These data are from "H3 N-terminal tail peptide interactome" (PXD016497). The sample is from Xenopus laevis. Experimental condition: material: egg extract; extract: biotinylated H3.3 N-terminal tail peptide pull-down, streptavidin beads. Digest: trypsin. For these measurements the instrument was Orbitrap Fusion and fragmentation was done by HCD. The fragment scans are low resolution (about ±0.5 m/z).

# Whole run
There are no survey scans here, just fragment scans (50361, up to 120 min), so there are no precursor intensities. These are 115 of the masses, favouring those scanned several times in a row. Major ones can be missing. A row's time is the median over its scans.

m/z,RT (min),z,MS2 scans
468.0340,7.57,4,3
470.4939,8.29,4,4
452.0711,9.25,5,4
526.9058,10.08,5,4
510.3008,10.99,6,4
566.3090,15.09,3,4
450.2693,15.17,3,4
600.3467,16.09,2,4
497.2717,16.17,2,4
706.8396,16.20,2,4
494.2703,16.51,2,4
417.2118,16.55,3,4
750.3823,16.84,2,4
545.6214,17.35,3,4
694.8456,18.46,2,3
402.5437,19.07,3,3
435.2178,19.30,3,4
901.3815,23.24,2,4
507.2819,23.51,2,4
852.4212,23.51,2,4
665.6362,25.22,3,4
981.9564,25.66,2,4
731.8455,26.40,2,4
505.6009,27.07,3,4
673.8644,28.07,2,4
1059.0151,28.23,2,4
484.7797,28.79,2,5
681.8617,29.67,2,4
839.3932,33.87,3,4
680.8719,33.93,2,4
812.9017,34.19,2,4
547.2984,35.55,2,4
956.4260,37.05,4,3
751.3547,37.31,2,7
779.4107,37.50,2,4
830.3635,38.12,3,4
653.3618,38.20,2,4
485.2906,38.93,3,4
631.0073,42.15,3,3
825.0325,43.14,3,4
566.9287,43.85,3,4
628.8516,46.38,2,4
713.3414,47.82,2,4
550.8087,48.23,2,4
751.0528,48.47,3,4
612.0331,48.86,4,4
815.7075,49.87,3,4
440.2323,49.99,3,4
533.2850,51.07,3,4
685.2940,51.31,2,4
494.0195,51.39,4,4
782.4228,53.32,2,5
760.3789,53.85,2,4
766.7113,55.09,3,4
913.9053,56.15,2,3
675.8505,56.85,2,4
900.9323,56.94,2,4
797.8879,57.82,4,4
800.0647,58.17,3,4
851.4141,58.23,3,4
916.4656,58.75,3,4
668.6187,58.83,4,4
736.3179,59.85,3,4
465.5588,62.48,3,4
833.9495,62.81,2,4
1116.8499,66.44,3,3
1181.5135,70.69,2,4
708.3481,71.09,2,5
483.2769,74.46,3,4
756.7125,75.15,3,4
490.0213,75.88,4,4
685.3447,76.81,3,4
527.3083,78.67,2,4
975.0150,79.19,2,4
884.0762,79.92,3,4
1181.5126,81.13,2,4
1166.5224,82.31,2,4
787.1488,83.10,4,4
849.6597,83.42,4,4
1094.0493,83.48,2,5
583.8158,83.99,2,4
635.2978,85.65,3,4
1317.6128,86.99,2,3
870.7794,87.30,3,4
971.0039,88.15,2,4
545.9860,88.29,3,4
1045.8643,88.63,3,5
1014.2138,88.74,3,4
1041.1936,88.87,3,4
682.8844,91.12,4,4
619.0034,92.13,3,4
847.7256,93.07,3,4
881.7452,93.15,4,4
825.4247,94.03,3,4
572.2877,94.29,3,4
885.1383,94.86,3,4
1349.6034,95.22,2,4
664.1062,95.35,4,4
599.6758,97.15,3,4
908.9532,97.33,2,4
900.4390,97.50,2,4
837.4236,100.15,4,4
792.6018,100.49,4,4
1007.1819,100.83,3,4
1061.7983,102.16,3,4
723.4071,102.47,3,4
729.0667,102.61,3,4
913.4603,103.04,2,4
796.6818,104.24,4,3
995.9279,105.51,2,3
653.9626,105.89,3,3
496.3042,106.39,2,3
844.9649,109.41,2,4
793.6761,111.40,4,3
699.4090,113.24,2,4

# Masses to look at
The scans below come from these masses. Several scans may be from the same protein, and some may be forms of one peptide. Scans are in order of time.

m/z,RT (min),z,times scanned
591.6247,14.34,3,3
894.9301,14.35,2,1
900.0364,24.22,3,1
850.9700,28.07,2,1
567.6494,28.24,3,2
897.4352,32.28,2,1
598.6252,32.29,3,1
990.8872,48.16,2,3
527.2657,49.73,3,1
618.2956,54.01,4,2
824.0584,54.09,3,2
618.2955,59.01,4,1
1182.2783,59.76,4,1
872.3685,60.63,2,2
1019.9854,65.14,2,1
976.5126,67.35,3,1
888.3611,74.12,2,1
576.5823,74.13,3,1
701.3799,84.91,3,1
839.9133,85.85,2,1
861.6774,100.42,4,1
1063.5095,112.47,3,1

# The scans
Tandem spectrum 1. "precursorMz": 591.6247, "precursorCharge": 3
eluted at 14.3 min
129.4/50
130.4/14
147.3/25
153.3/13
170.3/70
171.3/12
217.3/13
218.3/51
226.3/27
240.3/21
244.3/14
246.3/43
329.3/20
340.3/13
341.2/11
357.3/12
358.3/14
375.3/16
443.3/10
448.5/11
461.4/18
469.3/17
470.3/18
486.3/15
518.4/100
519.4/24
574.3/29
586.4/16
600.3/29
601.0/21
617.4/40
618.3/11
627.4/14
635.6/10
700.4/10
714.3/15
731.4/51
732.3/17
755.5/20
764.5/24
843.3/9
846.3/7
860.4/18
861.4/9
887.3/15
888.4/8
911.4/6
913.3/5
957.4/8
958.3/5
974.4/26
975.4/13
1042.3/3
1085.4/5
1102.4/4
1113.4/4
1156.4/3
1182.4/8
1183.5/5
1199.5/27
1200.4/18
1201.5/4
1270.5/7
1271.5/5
Peptide matches:
1. NMEKAPQNENVGSQVK | 99%
Source protein: Intracellular hyaluronan-binding protein 4.L (habp4.L, Q6PB22)
Fragment assignments: 129.4 y(1)-H2O; 147.3 y(1); 218.3 a(2); 246.3 y(2); 357.3 b(3)-H2O or y(3)-NH3; 375.3 b(3); 443.3 y(4)-H2O; 461.4 y(4); 486.3 b(4)-NH3; 518.4 y(5); 519.4 y(5) iso1; 574.3 b(5); 600.3 y(11)^2 or y(6)-NH3; 617.4 y(6); 618.3 y(6) iso1; 731.4 y(7); 732.3 y(7) iso1; 755.5 b(14)-H2O^2 or y(14)-H2O^2; 764.5 y(14)^2 or b(14)^2; 860.4 y(8); 861.4 y(8) iso1; 913.3 b(8); 974.4 y(9); 975.4 y(9) iso1; 1042.3 b(9); 1102.4 y(10); 1156.4 b(10); 1270.5 y(12); 1271.5 y(12) iso1

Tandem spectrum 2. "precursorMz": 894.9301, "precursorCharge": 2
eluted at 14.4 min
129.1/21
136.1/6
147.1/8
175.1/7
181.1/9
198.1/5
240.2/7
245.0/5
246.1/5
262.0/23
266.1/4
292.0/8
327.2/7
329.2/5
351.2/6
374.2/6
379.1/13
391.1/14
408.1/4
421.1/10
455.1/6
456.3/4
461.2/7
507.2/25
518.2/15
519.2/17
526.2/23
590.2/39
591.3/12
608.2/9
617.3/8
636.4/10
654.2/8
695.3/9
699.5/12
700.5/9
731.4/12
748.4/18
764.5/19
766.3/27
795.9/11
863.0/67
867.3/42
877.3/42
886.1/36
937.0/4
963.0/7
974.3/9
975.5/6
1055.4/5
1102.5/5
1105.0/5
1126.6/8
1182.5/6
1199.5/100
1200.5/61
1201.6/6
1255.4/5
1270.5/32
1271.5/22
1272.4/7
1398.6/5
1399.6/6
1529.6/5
Compared with scan 1, the neutral mass is about 15.99 Da heavier. Recurring here: that scan's y(2), y(4), y(5), y(6), y(7), y(9), y(10) and y(12). Moved by the same mass: that scan's b(3) to 391.1, b(5) to 590.2.
Peptide matches:
1. NM[Oxidation]EKAPQNENVGSQVK | 99%
Source protein: Intracellular hyaluronan-binding protein 4.L (habp4.L, Q6PB22)
Fragment assignments: 129.1 y(1)-H2O; 147.1 y(1); 245.0 b(2)-NH3; 246.1 y(2); 262.0 b(2); 374.2 y(3); 391.1 b(3); 461.2 y(4); 518.2 y(5); 519.2 b(4); 590.2 b(5); 591.3 b(5) iso1; 617.3 y(6); 731.4 y(7); 764.5 y(14)^2; 886.1 precursor-H2O^2; 974.3 y(9); 975.5 y(9) iso1; 1102.5 y(10); 1182.5 y(11)-NH3; 1199.5 y(11); 1200.5 y(11) iso1; 1270.5 y(12); 1271.5 b(11); 1272.4 b(11) iso1

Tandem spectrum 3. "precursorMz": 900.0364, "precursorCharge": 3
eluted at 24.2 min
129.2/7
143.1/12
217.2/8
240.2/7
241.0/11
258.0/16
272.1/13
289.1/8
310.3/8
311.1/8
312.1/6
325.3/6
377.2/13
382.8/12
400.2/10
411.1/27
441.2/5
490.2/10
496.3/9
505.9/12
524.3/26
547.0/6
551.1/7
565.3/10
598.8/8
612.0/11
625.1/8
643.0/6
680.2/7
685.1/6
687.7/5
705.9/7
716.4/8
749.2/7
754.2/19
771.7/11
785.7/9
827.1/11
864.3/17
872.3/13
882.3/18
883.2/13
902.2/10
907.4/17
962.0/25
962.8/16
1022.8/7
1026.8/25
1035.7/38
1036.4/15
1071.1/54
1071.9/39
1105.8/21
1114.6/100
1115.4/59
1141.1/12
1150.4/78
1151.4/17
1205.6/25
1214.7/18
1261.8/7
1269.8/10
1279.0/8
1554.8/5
Peptide matches:
1. AAEQASAEQNEEEDEEEEDFRSR | 90%
Source protein: WD repeat and HMG-box DNA-binding protein 1 (wdhd1, O13046)
Fragment assignments: 143.1 b(2); 272.1 b(3); 400.2 b(4); 524.3 y(12)^3; 565.3 y(4); 598.8 y(9)^2; 680.2 y(5); 785.7 y(12)^2; 962.0 y(15)-H2O^2; 1035.7 y(16)^2; 1071.1 y(17)^2; 1114.6 y(18)^2; 1141.1 b(20)^2 or y(19)-H2O^2; 1150.4 y(19)^2; 1279.0 y(21)^2

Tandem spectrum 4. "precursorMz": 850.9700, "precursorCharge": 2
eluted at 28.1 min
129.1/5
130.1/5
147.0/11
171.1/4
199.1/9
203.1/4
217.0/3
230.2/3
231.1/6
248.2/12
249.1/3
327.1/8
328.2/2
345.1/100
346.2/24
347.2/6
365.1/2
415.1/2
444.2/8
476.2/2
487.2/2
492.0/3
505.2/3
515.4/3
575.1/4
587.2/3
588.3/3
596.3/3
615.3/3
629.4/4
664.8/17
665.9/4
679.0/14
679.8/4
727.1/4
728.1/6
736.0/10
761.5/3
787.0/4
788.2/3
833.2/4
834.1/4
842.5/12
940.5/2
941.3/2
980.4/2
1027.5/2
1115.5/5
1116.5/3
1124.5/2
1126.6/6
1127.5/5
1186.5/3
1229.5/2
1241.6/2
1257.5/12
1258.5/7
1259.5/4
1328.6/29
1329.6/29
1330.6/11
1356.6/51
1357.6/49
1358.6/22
Peptide matches:
1. TEFNLRKPEAAVPTK | 99%
Source protein: Intracellular hyaluronan-binding protein 4.L (habp4.L, Q6PB22)
Fragment assignments: 129.1 y(1)-H2O; 147.0 y(1); 203.1 a(2); 248.2 y(2); 327.1 y(3)-H2O; 345.1 y(3); 444.2 y(4); 492.0 b(4); 515.4 y(5); 587.2 b(5)-H2O; 588.3 b(5)-NH3; 596.3 y(11)-H2O^2; 679.0 b(12)^2; 736.0 y(13)^2; 940.5 y(9); 1115.5 b(9); 1116.5 b(9) iso1; 1186.5 b(10); 1257.5 b(11); 1258.5 b(11) iso1; 1328.6 a(12); 1356.6 b(12); 1357.6 b(12) iso1

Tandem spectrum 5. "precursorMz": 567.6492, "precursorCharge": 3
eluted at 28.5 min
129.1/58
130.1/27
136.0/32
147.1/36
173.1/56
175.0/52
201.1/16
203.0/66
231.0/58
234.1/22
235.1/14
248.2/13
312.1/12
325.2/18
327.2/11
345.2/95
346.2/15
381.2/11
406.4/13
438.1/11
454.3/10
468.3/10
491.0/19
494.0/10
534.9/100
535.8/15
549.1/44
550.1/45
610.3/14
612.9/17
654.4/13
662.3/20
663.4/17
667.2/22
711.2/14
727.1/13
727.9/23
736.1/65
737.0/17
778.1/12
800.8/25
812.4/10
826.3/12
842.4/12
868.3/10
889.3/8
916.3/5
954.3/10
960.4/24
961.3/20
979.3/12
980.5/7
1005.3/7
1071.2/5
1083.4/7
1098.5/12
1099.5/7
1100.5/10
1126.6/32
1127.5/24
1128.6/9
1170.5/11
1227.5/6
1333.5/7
The same neutral mass as scan 4, at another charge and at about the same time. Recurring here: that scan's y(1), y(2), y(3) and y(13)^2.
Peptide matches:
1. TEFNLRKPEAAVPTK | 99%
Source protein: Intracellular hyaluronan-binding protein 4.L (habp4.L, Q6PB22)
Fragment assignments: 129.1 y(1)-H2O; 147.1 y(1); 173.1 y(3)^2; 203.0 a(2); 231.0 b(2); 248.2 y(2); 327.2 y(3)-H2O; 345.2 y(3); 381.2 b(6)^2; 491.0 y(13)^3; 494.0 b(8)^2; 549.1 y(10)^2; 662.3 y(12)^2; 727.1 y(13)-H2O^2 or b(13)^2; 736.1 y(13)^2; 778.1 b(14)^2; 800.8 y(14)^2; 812.4 y(8); 889.3 b(7)

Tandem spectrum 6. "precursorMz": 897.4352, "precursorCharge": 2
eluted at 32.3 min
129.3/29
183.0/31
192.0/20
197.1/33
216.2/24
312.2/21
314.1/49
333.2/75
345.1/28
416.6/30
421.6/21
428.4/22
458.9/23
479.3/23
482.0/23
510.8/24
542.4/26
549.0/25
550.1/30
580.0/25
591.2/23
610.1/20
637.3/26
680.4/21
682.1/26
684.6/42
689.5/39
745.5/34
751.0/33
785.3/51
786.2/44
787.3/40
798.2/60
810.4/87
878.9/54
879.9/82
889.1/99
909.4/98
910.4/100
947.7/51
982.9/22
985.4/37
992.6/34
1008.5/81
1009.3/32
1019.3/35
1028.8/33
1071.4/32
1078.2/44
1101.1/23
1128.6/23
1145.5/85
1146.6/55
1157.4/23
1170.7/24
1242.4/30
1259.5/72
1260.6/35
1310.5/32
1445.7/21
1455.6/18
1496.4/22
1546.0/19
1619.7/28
Peptide matches:
1. FTTNANHVVFNTDGTR | 99%
Source protein: WD repeat and HMG-box DNA-binding protein 1 (wdhd1, O13046)
Fragment assignments: 333.2 y(3); 549.0 y(5); 810.4 y(7); 909.4 y(8); 1008.5 y(9); 1009.3 y(9) iso1; 1128.6 y(10)-NH3; 1145.5 y(10); 1146.6 y(10) iso1; 1242.4 y(11)-NH3; 1259.5 y(11); 1260.6 y(11) iso1; 1619.7 b(15)

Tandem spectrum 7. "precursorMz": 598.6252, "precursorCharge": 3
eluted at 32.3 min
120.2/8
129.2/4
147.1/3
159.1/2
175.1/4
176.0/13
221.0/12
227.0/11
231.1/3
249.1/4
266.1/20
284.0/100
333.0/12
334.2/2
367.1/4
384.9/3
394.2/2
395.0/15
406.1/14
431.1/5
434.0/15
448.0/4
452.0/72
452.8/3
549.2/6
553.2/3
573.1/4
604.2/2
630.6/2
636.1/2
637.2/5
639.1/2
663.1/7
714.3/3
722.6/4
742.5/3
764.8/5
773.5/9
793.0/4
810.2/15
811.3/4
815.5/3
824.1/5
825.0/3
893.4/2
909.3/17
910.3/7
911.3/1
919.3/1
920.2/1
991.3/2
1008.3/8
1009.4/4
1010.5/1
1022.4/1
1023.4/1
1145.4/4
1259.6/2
The same neutral mass as scan 6, in a different charge state and at about the same time. The peaks in common include scan 6's y(3), y(5), y(7), y(8), y(9), y(10) and y(11).
Peptide matches:
1. FTTNANHVVFNTDGTR | 99%
Source protein: WD repeat and HMG-box DNA-binding protein 1 (wdhd1, O13046)
Fragment assignments: 175.1 y(1); 221.0 a(2); 231.1 b(2)-H2O; 249.1 b(2); 333.0 y(3); 406.1 y(7)^2; 431.1 y(4)-NH3; 434.0 b(8)-H2O^2; 448.0 y(4); 549.2 y(5); 663.1 y(6); 773.5 y(14)^2; 810.2 y(7); 811.3 y(7) iso1; 824.1 y(15)^2; 909.3 y(8); 910.3 y(8) iso1; 1008.3 y(9); 1009.4 y(9) iso1; 1145.4 y(10); 1259.6 y(11)

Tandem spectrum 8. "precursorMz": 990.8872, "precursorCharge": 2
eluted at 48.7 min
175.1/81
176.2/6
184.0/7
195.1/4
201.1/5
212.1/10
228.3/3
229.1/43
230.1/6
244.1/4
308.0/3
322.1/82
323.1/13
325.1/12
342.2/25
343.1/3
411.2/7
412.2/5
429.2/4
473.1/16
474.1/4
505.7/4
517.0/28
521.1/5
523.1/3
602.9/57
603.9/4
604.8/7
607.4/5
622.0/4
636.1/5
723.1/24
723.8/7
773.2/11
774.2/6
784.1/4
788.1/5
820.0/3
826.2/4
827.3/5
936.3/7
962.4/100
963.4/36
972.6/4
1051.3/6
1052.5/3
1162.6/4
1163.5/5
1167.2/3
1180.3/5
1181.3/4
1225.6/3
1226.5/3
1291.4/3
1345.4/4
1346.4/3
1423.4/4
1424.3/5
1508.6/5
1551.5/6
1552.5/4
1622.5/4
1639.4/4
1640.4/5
Peptide matches:
1. NNLSENEEDYHYC[Trioxidation]FR | 90%
Source protein: Intracellular hyaluronan-binding protein 4.L (habp4.L, Q6PB22)
Fragment assignments: 175.1 y(1); 201.1 a(2); 212.1 b(2)-NH3; 229.1 b(2); 322.1 y(2); 325.1 b(3)-NH3; 342.2 b(3); 411.2 b(4)-H2O; 429.2 b(4); 473.1 y(3); 474.1 y(3) iso1; 517.0 y(7)-H2O^2; 636.1 y(4); 773.2 y(5); 774.2 y(5) iso1; 936.3 y(6); 1051.3 y(7); 1052.5 y(7) iso1; 1291.4 y(9)-H2O; 1345.4 b(11); 1346.4 b(11) iso1; 1423.4 y(10); 1424.3 y(10) iso1; 1508.6 b(12); 1622.5 y(12)-NH3

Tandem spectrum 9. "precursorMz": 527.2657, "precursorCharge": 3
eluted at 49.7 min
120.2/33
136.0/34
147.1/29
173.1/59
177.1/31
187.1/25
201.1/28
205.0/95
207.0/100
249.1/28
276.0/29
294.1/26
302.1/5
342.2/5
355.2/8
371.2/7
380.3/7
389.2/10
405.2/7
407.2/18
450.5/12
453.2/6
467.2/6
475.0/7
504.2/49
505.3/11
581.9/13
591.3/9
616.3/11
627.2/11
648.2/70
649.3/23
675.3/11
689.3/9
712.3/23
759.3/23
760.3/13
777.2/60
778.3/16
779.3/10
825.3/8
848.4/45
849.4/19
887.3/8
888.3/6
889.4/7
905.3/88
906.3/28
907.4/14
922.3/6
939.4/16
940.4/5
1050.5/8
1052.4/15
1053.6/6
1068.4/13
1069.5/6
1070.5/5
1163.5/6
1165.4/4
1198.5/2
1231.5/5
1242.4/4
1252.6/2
Peptide matches:
1. AEAQKM[Oxidation]QQELLM[Oxidation]K | 99%
Source protein: WD repeat and HMG-box DNA-binding protein 1 (wdhd1, O13046)
Fragment assignments: 147.1 y(1); 173.1 a(2); 201.1 b(2); 276.0 y(2)-H2O; 294.1 y(2); 380.3 y(6)-H2O^2; 389.2 y(6)^2 or y(3)-H2O; 407.2 y(3); 453.2 y(7)^2; 581.9 y(9)-H2O^2; 591.3 y(9)^2; 649.3 y(5); 675.3 b(6); 777.2 y(6); 778.3 y(6) iso1; 905.3 y(7); 906.3 y(7) iso1; 1052.4 y(8); 1053.6 y(8) iso1; 1163.5 y(9)-NH3

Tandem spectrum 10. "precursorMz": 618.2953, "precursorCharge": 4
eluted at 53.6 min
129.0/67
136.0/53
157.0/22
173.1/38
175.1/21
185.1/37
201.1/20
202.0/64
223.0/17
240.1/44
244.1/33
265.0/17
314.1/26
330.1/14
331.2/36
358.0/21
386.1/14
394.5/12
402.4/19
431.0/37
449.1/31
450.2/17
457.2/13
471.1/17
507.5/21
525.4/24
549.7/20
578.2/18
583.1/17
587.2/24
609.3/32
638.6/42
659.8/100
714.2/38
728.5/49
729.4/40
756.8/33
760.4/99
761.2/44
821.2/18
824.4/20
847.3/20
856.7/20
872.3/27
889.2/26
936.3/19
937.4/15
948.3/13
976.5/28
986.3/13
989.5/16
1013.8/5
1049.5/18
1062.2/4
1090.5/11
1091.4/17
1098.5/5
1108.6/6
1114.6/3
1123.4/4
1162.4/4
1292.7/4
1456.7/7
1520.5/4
Peptide matches:
1. SNEYSIEKPMEILDQDKQM[Oxidation]R | 99%
Source protein: Intracellular hyaluronan-binding protein 4.L (habp4.L, Q6PB22)
Fragment assignments: 136.0 imm Y; 175.1 y(1); 185.1 b(2)-NH3; 202.0 b(2); 314.1 b(3)-NH3; 331.2 b(3); 507.5 y(12)^3; 578.2 y(4); 659.8 y(16)^3; 714.2 y(17)^3; 760.4 y(12)^2; 821.2 y(6); 824.4 y(13)^2; 889.2 y(14)^2; 936.3 y(7); 989.5 y(16)^2; 1049.5 y(8)

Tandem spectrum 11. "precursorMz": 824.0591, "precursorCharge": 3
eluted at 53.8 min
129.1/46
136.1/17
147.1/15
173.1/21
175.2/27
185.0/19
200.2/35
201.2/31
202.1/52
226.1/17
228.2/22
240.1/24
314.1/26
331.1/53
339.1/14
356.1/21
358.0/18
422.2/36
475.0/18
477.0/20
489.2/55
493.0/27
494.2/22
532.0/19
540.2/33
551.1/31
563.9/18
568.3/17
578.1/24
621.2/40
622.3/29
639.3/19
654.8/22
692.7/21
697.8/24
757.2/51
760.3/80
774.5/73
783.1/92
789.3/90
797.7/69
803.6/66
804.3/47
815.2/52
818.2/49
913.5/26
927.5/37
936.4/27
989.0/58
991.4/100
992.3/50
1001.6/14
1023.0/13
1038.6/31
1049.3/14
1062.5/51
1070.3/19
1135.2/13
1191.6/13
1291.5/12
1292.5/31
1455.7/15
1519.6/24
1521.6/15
Same neutral mass as scan 10, at another charge and at about the same time. The peaks in common include that scan's b(2), b(3), y(1), y(4), y(7), y(8), y(12)^2 and y(16)^2.
Peptide matches:
1. SNEYSIEKPMEILDQDKQM[Oxidation]R | 99%
Source protein: Intracellular hyaluronan-binding protein 4.L (habp4.L, Q6PB22)
Fragment assignments: 136.1 imm Y; 175.2 y(1); 185.0 b(2)-NH3; 202.1 b(2); 314.1 b(3)-NH3; 331.1 b(3); 475.0 y(11)^3; 578.1 y(4); 654.8 b(11)^2; 757.2 y(18)^3; 760.3 y(12)^2; 818.2 precursor-H2O^3; 936.4 y(7); 989.0 y(16)^2; 1049.3 y(8); 1070.3 y(17)^2; 1135.2 y(18)^2; 1291.5 y(10) or b(11)-NH3; 1519.6 y(12)

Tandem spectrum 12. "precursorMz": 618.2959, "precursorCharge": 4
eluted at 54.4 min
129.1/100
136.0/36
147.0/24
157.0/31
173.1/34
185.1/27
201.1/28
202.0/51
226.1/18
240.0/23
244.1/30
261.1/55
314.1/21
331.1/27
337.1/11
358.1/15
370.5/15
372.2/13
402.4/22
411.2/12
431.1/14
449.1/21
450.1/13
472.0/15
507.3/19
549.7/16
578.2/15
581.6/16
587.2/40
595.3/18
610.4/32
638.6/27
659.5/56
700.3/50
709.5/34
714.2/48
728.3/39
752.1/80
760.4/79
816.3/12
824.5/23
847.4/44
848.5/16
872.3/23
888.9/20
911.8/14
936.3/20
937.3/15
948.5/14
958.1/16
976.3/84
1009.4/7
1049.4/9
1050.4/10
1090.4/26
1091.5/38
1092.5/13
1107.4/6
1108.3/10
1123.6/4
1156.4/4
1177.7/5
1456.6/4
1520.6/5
The same neutral mass as scan 11, in a different charge state. The peaks in common include that scan's b(2), b(3), y(4), y(7), y(8) and y(12)^2.
Peptide matches:
1. SNEYSIEKPMEILDQDKQM[Oxidation]R | 99%
Source protein: Intracellular hyaluronan-binding protein 4.L (habp4.L, Q6PB22)
Fragment assignments: 136.0 imm Y; 157.0 y(1)-H2O; 185.1 b(2)-NH3; 202.0 b(2); 314.1 b(3)-NH3; 331.1 b(3); 411.2 y(6)^2; 507.3 y(12)^3; 578.2 y(4); 714.2 y(17)^3; 760.4 y(12)^2; 824.5 y(13)^2; 888.9 y(14)^2; 936.3 y(7); 937.3 y(7) iso1; 1049.4 y(8)

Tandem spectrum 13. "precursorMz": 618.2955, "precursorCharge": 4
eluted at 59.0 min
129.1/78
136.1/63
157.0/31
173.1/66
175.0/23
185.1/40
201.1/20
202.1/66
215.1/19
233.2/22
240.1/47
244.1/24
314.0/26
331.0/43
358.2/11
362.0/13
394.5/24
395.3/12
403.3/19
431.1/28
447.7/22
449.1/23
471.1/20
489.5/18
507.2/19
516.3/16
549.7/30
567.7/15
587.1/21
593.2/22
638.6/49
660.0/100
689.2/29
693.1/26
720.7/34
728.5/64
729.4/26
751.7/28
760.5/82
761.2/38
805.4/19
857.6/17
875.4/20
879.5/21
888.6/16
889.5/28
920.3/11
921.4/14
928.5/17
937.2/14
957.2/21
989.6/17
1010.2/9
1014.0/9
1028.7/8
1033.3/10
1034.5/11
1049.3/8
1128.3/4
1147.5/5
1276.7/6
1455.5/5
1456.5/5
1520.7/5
Same precursor as scan 10, but 5 min later. A modification may sit on another residue here, which would move the fragments between the two sites. The peaks in common include that scan's b(2), b(3), y(1), y(12)^2, y(12)^3 and y(16)^3.
Peptide matches:
1. SNEYSIEKPM[Oxidation]EILDQDKQMR | 98%
Source protein: Intracellular hyaluronan-binding protein 4.L (habp4.L, Q6PB22)
Fragment assignments: 136.1 imm Y; 157.0 y(1)-H2O; 175.0 y(1); 185.1 b(2)-NH3; 202.1 b(2); 314.0 b(3)-NH3; 331.0 b(3); 403.3 y(6)^2; 507.2 y(12)^3; 593.2 y(14)^3; 638.6 y(10)^2; 660.0 y(16)^3; 760.5 y(12)^2; 805.4 y(6); 888.6 b(15)-H2O^2 or y(14)^2; 920.3 y(7); 1010.2 b(17)-H2O^2; 1033.3 y(8); 1128.3 y(9)-H2O

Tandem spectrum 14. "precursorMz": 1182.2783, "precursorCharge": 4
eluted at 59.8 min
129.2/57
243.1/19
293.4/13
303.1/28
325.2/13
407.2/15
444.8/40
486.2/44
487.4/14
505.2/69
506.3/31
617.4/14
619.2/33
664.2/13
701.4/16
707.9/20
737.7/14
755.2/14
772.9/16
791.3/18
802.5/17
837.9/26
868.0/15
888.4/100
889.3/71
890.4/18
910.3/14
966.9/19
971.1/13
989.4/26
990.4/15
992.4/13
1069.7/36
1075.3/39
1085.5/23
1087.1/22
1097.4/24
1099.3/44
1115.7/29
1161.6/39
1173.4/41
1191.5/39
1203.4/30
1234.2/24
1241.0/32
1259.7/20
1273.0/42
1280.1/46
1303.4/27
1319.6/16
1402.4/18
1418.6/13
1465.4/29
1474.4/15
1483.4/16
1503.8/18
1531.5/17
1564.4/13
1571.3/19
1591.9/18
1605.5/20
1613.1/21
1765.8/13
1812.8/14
Peptide matches:
1. AKPVKQDQYEENNEEEMEEEEKEQEEALESNTPTANPFNK picked at isotope +1 | 65%
2. AKPVKQDQYEEN[Deamidated]NEEEMEEEEKEQEEALESNTPTANPFNK | 5%
3. AKPVKQDQYEENN[Deamidated]EEEMEEEEKEQEEALESNTPTANPFNK | 5%
4. another sequence or form | 25%
Source protein: WD repeat and HMG-box DNA-binding protein 1 (wdhd1, O13046), if the peptide is right
Fragment assignments for the first candidate: 129.2 y(1)-H2O; 243.1 y(2)-H2O; 444.8 y(8)^2; 505.2 y(4); 506.3 y(4) iso1; 619.2 y(5); 772.9 b(13)^2; 791.3 y(7); 802.5 y(21)^3; 888.4 y(8); 889.3 y(8) iso1; 966.9 b(16)^2; 989.4 y(9); 990.4 y(9) iso1; 1085.5 y(10)-H2O; 1099.3 y(28)^3; 1203.4 y(21)^2; 1280.1 b(32)^3; 1319.6 y(12); 1418.6 b(23)^2; 1503.8 y(14)

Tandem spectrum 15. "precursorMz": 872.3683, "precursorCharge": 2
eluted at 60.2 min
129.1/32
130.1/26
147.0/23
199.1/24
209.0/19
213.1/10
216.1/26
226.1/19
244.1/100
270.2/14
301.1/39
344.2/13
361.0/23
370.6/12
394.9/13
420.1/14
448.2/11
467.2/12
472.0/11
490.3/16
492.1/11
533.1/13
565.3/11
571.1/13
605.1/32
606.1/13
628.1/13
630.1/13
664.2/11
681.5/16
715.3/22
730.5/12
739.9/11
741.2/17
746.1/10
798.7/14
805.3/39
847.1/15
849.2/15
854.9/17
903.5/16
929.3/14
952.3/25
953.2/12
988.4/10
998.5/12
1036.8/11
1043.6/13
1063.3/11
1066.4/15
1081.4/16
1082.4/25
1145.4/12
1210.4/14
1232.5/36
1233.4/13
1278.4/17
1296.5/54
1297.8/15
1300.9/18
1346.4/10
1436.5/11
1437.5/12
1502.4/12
Peptide matches:
1. NEGFSQEM[Oxidation]SLDEWR | 99%
Source protein: Intracellular hyaluronan-binding protein 4.L (habp4.L, Q6PB22)
Fragment assignments: 216.1 a(2); 244.1 b(2); 301.1 b(3); 344.2 y(2)-NH3; 361.0 y(2); 420.1 a(4); 448.2 b(4); 490.3 y(3); 605.1 y(4); 606.1 y(4) iso1; 805.3 y(6); 952.3 y(7); 953.2 y(7) iso1; 1063.3 y(8)-H2O; 1081.4 y(8); 1296.5 y(10)

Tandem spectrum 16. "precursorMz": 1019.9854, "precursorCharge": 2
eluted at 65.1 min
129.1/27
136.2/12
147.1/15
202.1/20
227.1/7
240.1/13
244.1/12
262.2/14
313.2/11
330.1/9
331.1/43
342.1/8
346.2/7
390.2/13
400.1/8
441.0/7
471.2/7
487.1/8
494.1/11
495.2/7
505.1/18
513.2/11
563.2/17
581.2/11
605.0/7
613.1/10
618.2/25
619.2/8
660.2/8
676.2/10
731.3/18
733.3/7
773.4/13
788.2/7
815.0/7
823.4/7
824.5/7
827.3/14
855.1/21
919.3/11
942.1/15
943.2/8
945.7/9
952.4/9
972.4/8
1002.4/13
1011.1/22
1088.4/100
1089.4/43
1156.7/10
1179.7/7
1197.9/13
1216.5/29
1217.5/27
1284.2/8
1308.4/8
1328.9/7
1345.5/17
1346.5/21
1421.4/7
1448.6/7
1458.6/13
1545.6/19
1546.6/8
Relative to scan 10, the neutral mass is about 431.20 Da lighter. Shared peaks include scan 10's b(2) and b(3). Shifted by that mass, divided by the ion's charge: scan 10's y(4) to 147.1 (y(1) here), y(6) to 390.2 (y(3) here), y(7) to 505.1 (y(4) here), y(8) to 618.2 (y(5) here), y(16)^2 to 773.4 (y(13)^2 here).
Peptide matches:
1. SNEYSIEKPMEILDQDK | 99%
Source protein: Intracellular hyaluronan-binding protein 4.L (habp4.L, Q6PB22)
Fragment assignments: 129.1 y(1)-H2O; 136.2 imm Y; 147.1 y(1); 202.1 b(2); 244.1 y(2)-H2O; 262.2 y(2); 313.2 b(3)-H2O; 331.1 b(3); 390.2 y(3); 487.1 y(4)-H2O or y(8)-H2O^2; 494.1 b(4); 505.1 y(4); 563.2 b(5)-H2O; 581.2 b(5); 618.2 y(5); 619.2 y(5) iso1; 676.2 b(6)-H2O; 731.3 y(6); 773.4 y(13)^2; 823.4 b(7); 855.1 y(14)^2; 919.3 y(15)^2; 1011.1 precursor-H2O^2; 1088.4 y(9); 1089.4 y(9) iso1; 1179.7 b(10); 1216.5 y(10); 1217.5 y(10) iso1; 1308.4 b(11); 1345.5 y(11); 1421.4 b(12); 1458.6 y(12); 1545.6 y(13); 1546.6 y(13) iso1

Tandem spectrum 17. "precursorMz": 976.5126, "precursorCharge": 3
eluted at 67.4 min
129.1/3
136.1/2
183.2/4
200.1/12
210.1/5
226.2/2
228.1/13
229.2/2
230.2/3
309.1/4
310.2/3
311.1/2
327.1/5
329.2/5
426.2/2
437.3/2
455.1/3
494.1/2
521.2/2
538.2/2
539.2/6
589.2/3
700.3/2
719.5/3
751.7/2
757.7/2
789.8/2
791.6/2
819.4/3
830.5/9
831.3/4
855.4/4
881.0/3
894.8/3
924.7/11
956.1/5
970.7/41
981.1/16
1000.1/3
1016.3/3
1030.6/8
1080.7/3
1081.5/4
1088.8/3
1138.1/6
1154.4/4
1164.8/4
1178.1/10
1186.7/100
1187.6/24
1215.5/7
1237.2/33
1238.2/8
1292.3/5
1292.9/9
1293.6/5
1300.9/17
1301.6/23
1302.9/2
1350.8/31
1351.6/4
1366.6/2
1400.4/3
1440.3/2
Peptide matches:
1. QVVQTPNTVLSTPFRTPSQSSEGITPR | 90%
Source protein: Cell division cycle 5-like protein (cdc5l.L, A1A5J6)
Fragment assignments: 200.1 a(2); 210.1 b(2)-H2O; 228.1 b(2); 309.1 b(3)-H2O; 437.3 b(4)-H2O; 455.1 b(4); 830.5 y(15)^2; 881.0 y(16)^2; 924.7 y(17)^2; 970.7 precursor-H2O^3; 981.1 y(18)^2; 1030.6 y(19)^2; 1080.7 b(10); 1138.1 y(21)^2; 1178.1 y(22)-NH3^2 or y(22)-H2O^2; 1186.7 y(22)^2; 1237.2 y(23)^2; 1301.6 y(24)^2; 1350.8 y(25)^2; 1400.4 y(26)^2

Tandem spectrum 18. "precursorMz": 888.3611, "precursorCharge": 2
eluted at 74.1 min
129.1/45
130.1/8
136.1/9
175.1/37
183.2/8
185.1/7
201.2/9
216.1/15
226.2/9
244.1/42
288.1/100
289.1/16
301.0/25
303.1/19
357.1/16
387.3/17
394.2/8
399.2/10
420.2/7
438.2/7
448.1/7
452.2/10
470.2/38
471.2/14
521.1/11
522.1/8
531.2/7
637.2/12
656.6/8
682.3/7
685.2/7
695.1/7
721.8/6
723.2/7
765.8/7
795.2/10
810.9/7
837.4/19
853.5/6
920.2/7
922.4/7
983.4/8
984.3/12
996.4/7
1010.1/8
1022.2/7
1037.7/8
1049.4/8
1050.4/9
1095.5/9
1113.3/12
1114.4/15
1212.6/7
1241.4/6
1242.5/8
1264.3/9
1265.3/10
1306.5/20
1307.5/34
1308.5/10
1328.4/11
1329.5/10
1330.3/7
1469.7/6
Against scan 15, the neutral mass is about 31.99 Da heavier. The peaks in common include scan 15's b(2), b(3) and b(4). Shifted by that mass: scan 15's y(3) to 522.1, y(4) to 637.2, y(6) to 837.4, y(7) to 984.3, y(8) to 1113.3.
Peptide matches:
1. NEGFSQEM[Oxidation]SLDEW[Dioxidation]R | 85%
2. another sequence or form | 15%
Source protein: Intracellular hyaluronan-binding protein 4.L (habp4.L, Q6PB22)
Fragment assignments: 175.1 y(1); 216.1 a(2); 244.1 b(2); 301.0 b(3); 420.2 a(4); 448.1 b(4); 522.1 y(3); 637.2 y(4); 837.4 y(6); 922.4 b(8)-NH3; 984.3 y(7); 1113.3 y(8); 1241.4 y(9); 1328.4 y(10); 1329.5 y(10) iso1

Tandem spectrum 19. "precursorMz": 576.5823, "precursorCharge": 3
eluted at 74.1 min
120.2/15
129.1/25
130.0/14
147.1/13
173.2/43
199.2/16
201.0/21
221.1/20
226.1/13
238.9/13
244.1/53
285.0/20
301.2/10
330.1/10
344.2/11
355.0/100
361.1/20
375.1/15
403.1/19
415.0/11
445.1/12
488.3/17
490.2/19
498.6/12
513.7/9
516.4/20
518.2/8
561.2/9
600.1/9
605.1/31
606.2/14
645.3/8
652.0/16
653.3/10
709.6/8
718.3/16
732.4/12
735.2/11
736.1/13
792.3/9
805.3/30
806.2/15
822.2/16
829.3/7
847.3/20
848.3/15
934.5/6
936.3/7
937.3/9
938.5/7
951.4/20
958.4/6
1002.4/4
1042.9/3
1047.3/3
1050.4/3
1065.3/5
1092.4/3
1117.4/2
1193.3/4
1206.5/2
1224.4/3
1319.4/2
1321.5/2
Relative to scan 15, this peptide measures about 16.00 Da lighter. The peaks in common include scan 15's b(2), b(3), y(2), y(3), y(4) and y(6). Moved by the same mass: that scan's y(7) to 936.3, y(8) to 1065.3.
Peptide matches:
1. NEGFSQEMSLDEWR | 99%
Source protein: Intracellular hyaluronan-binding protein 4.L (habp4.L, Q6PB22)
Fragment assignments: 226.1 b(2)-H2O; 244.1 b(2); 301.2 b(3); 361.1 y(2); 403.1 y(6)^2; 490.2 y(3); 518.2 b(5)-NH3; 605.1 y(4); 606.2 y(4) iso1; 645.3 b(6)-H2O; 718.3 y(5); 792.3 b(7); 805.3 y(6); 806.2 y(6) iso1; 936.3 y(7); 1047.3 y(8)-H2O; 1065.3 y(8); 1193.3 y(9)

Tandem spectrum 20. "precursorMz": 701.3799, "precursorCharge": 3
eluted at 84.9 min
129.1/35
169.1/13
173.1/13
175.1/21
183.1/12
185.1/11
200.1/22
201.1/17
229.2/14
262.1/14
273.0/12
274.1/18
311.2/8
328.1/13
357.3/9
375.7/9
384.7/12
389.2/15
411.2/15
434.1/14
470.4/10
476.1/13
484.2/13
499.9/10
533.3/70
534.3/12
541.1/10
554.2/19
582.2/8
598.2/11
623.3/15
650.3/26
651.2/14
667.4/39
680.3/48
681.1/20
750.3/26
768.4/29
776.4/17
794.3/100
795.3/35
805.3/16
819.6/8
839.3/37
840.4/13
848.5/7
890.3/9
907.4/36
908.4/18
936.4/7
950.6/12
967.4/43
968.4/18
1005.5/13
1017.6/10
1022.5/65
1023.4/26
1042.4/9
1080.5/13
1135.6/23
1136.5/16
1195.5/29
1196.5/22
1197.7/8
Peptide matches:
1. KPVNDITAQLDINFGSLTR | 99%
Source protein: Intracellular hyaluronan-binding protein 4.L (habp4.L, Q6PB22)
Fragment assignments: 175.1 y(1); 384.7 b(7)^2; 389.2 y(3); 411.2 a(4) or b(8)-H2O^2; 476.1 y(4); 484.2 b(9)^2; 533.3 y(5); 534.3 y(5) iso1; 541.1 b(10)^2; 554.2 b(5); 598.2 b(11)^2; 623.3 y(11)-H2O^2; 650.3 b(6)-NH3; 651.2 b(6)-NH3 iso1; 667.4 b(6); 680.3 y(6); 681.1 y(6) iso1; 750.3 b(7)-H2O; 768.4 b(7); 776.4 y(7)-H2O or b(14)-H2O^2; 794.3 y(7); 795.3 y(7) iso1; 839.3 b(8); 840.4 b(8) iso1; 848.5 b(16)-H2O^2; 907.4 y(8); 908.4 y(8) iso1; 967.4 b(9); 968.4 b(9) iso1; 1005.5 y(9)-NH3; 1022.5 y(9); 1023.4 y(9) iso1; 1080.5 b(10); 1135.6 y(10); 1136.5 y(10) iso1; 1195.5 b(11); 1196.5 b(11) iso1

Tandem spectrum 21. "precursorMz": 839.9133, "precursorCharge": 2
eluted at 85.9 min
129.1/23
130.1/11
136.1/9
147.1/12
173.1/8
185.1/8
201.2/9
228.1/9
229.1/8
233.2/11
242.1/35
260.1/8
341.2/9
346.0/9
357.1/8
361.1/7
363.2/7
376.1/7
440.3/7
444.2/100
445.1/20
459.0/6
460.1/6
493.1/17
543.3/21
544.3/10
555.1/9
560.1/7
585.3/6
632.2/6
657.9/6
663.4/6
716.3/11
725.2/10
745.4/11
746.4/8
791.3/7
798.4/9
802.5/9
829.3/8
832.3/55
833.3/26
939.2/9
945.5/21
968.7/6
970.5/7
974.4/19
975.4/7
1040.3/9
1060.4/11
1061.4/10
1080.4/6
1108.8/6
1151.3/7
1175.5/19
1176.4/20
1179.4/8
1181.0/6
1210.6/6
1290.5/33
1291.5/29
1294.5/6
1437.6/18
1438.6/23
Peptide matches:
1. GAIFDDDISSDVPSLK | 99%
Source protein: WD repeat and HMG-box DNA-binding protein 1 (wdhd1, O13046)
Fragment assignments: 129.1 b(2) or y(1)-H2O; 147.1 y(1); 242.1 b(3) or y(2)-H2O; 260.1 y(2); 361.1 a(4); 444.2 y(4); 445.1 y(4) iso1; 543.3 y(5); 544.3 y(5) iso1; 716.3 b(7)-H2O; 745.4 y(7); 802.5 y(15)-H2O^2; 829.3 b(8)-H2O; 832.3 y(8); 833.3 y(8) iso1; 945.5 y(9); 1060.4 y(10); 1061.4 y(10) iso1; 1175.5 y(11); 1290.5 y(12); 1291.5 y(12) iso1; 1437.6 y(13)

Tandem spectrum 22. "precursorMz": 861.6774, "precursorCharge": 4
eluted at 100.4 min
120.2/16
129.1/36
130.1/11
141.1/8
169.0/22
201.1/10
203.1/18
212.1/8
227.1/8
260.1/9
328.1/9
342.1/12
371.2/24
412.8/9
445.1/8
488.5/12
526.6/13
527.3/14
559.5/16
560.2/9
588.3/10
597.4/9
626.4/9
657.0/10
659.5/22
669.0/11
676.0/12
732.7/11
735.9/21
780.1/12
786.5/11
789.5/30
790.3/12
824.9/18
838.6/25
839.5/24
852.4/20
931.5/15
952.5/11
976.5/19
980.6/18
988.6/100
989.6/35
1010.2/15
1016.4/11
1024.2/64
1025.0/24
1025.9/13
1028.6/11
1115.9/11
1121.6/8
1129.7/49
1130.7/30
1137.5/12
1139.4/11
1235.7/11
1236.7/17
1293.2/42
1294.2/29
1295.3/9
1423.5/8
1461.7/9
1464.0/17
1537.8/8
Peptide matches:
1. VRREEAFPHEVINVLADAPNPDDPEDFPALA | 99%
Source protein: Intracellular hyaluronan-binding protein 4.L (habp4.L, Q6PB22)
Fragment assignments: 120.2 imm F; 203.1 y(2); 371.2 y(4); 445.1 b(7)^2; 626.4 b(10)^2; 659.5 b(17)^3; 676.0 b(11)^2; 732.7 b(12)^2; 789.5 b(13)^2; 976.5 b(26)^3; 988.6 b(17)^2; 1024.2 b(18)^2; 1115.9 y(30)^3; 1129.7 b(20)^2; 1235.7 b(22)^2; 1293.2 b(23)^2; 1464.0 b(26)^2 or b(12)

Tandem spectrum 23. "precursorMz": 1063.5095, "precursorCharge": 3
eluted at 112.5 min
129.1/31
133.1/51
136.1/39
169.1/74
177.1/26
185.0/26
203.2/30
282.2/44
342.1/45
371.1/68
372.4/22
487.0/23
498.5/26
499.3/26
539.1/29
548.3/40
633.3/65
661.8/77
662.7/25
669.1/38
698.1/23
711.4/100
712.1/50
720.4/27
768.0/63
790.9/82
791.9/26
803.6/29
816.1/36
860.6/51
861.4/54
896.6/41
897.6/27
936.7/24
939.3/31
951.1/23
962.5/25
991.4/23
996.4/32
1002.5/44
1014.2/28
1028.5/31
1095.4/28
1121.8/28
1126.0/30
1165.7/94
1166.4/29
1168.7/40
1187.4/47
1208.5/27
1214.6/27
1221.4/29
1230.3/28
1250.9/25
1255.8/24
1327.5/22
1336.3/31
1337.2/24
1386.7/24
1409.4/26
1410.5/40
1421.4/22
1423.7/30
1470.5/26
Compared with scan 22, this peptide measures about 255.17 Da lighter. Shared peaks include scan 22's y(2) and y(4). Moved by the same mass, divided by the ion's charge: scan 22's b(11)^2 to 548.3 (b(9)^2 here), b(13)^2 to 661.8 (b(11)^2 here), b(17)^2 to 861.4 (b(15)^2 here), b(18)^2 to 896.6 (b(16)^2 here), b(23)^2 to 1165.7 (b(21)^2 here).
Peptide matches:
1. REEAFPHEVINVLADAPNPDDPEDFPALA | 99%
Source protein: Intracellular hyaluronan-binding protein 4.L (habp4.L, Q6PB22)
Fragment assignments: 129.1 a(1); 185.0 y(2)-H2O; 203.2 y(2); 371.1 y(4); 548.3 b(9)^2; 633.3 y(6) or b(5); 661.8 b(11)^2; 711.4 b(12)^2; 768.0 b(13)^2; 803.6 b(14)^2; 861.4 b(15)^2; 896.6 b(16)^2; 996.4 b(8); 1095.4 b(9); 1165.7 b(21)^2; 1208.5 b(10); 1230.3 y(23)^2; 1336.3 b(24)^2

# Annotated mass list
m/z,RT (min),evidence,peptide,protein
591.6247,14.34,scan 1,NMEKAPQNENVGSQVK,habp4.L
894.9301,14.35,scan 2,NM[Oxidation]EKAPQNENVGSQVK,habp4.L
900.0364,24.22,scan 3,AAEQASAEQNEEEDEEEEDFRSR,wdhd1
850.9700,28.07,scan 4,TEFNLRKPEAAVPTK,habp4.L
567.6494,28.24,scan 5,TEFNLRKPEAAVPTK,habp4.L
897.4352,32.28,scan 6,FTTNANHVVFNTDGTR,wdhd1
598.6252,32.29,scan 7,FTTNANHVVFNTDGTR,wdhd1
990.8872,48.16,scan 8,NNLSENEEDYHYC[Trioxidation]FR,habp4.L
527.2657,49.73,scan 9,AEAQKM[Oxidation]QQELLM[Oxidation]K,wdhd1
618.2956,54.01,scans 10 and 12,SNEYSIEKPMEILDQDKQM[Oxidation]R,habp4.L
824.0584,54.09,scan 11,SNEYSIEKPMEILDQDKQM[Oxidation]R,habp4.L
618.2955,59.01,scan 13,SNEYSIEKPM[Oxidation]EILDQDKQMR,habp4.L
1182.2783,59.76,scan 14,AKPVKQDQYEENNEEEMEEEEKEQEEALESNTPTANPFNK picked at isotope +1 (uncertain),"wdhd1, if the peptide is right"
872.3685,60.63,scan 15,NEGFSQEM[Oxidation]SLDEWR,habp4.L
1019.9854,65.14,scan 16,SNEYSIEKPMEILDQDK,habp4.L
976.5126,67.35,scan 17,QVVQTPNTVLSTPFRTPSQSSEGITPR,cdc5l.L
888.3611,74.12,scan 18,NEGFSQEM[Oxidation]SLDEW[Dioxidation]R,habp4.L
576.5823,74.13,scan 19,NEGFSQEMSLDEWR,habp4.L
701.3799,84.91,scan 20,KPVNDITAQLDINFGSLTR,habp4.L
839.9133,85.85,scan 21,GAIFDDDISSDVPSLK,wdhd1
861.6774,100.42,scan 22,VRREEAFPHEVINVLADAPNPDDPEDFPALA,habp4.L
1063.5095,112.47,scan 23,REEAFPHEVINVLADAPNPDDPEDFPALA,habp4.L

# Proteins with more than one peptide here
- Scans 1, 2, 4, 5, 8, 10, 11, 12, 13, 15, 16, 18, 19, 20, 22 and 23: 9 peptides of Intracellular hyaluronan-binding protein 4.L (habp4.L, Q6PB22). These scans cover residues 130-145, 166-185, 280-293, 303-317, 328-361 and 374-404 of its 404 residues.
- Scans 3, 6, 7, 9 and 21: 4 peptides of WD repeat and HMG-box DNA-binding protein 1 (wdhd1, O13046). These scans cover residues 93-108, 367-382, 746-758 and 811-833 of its 1127 residues. Scan 14 may belong here too.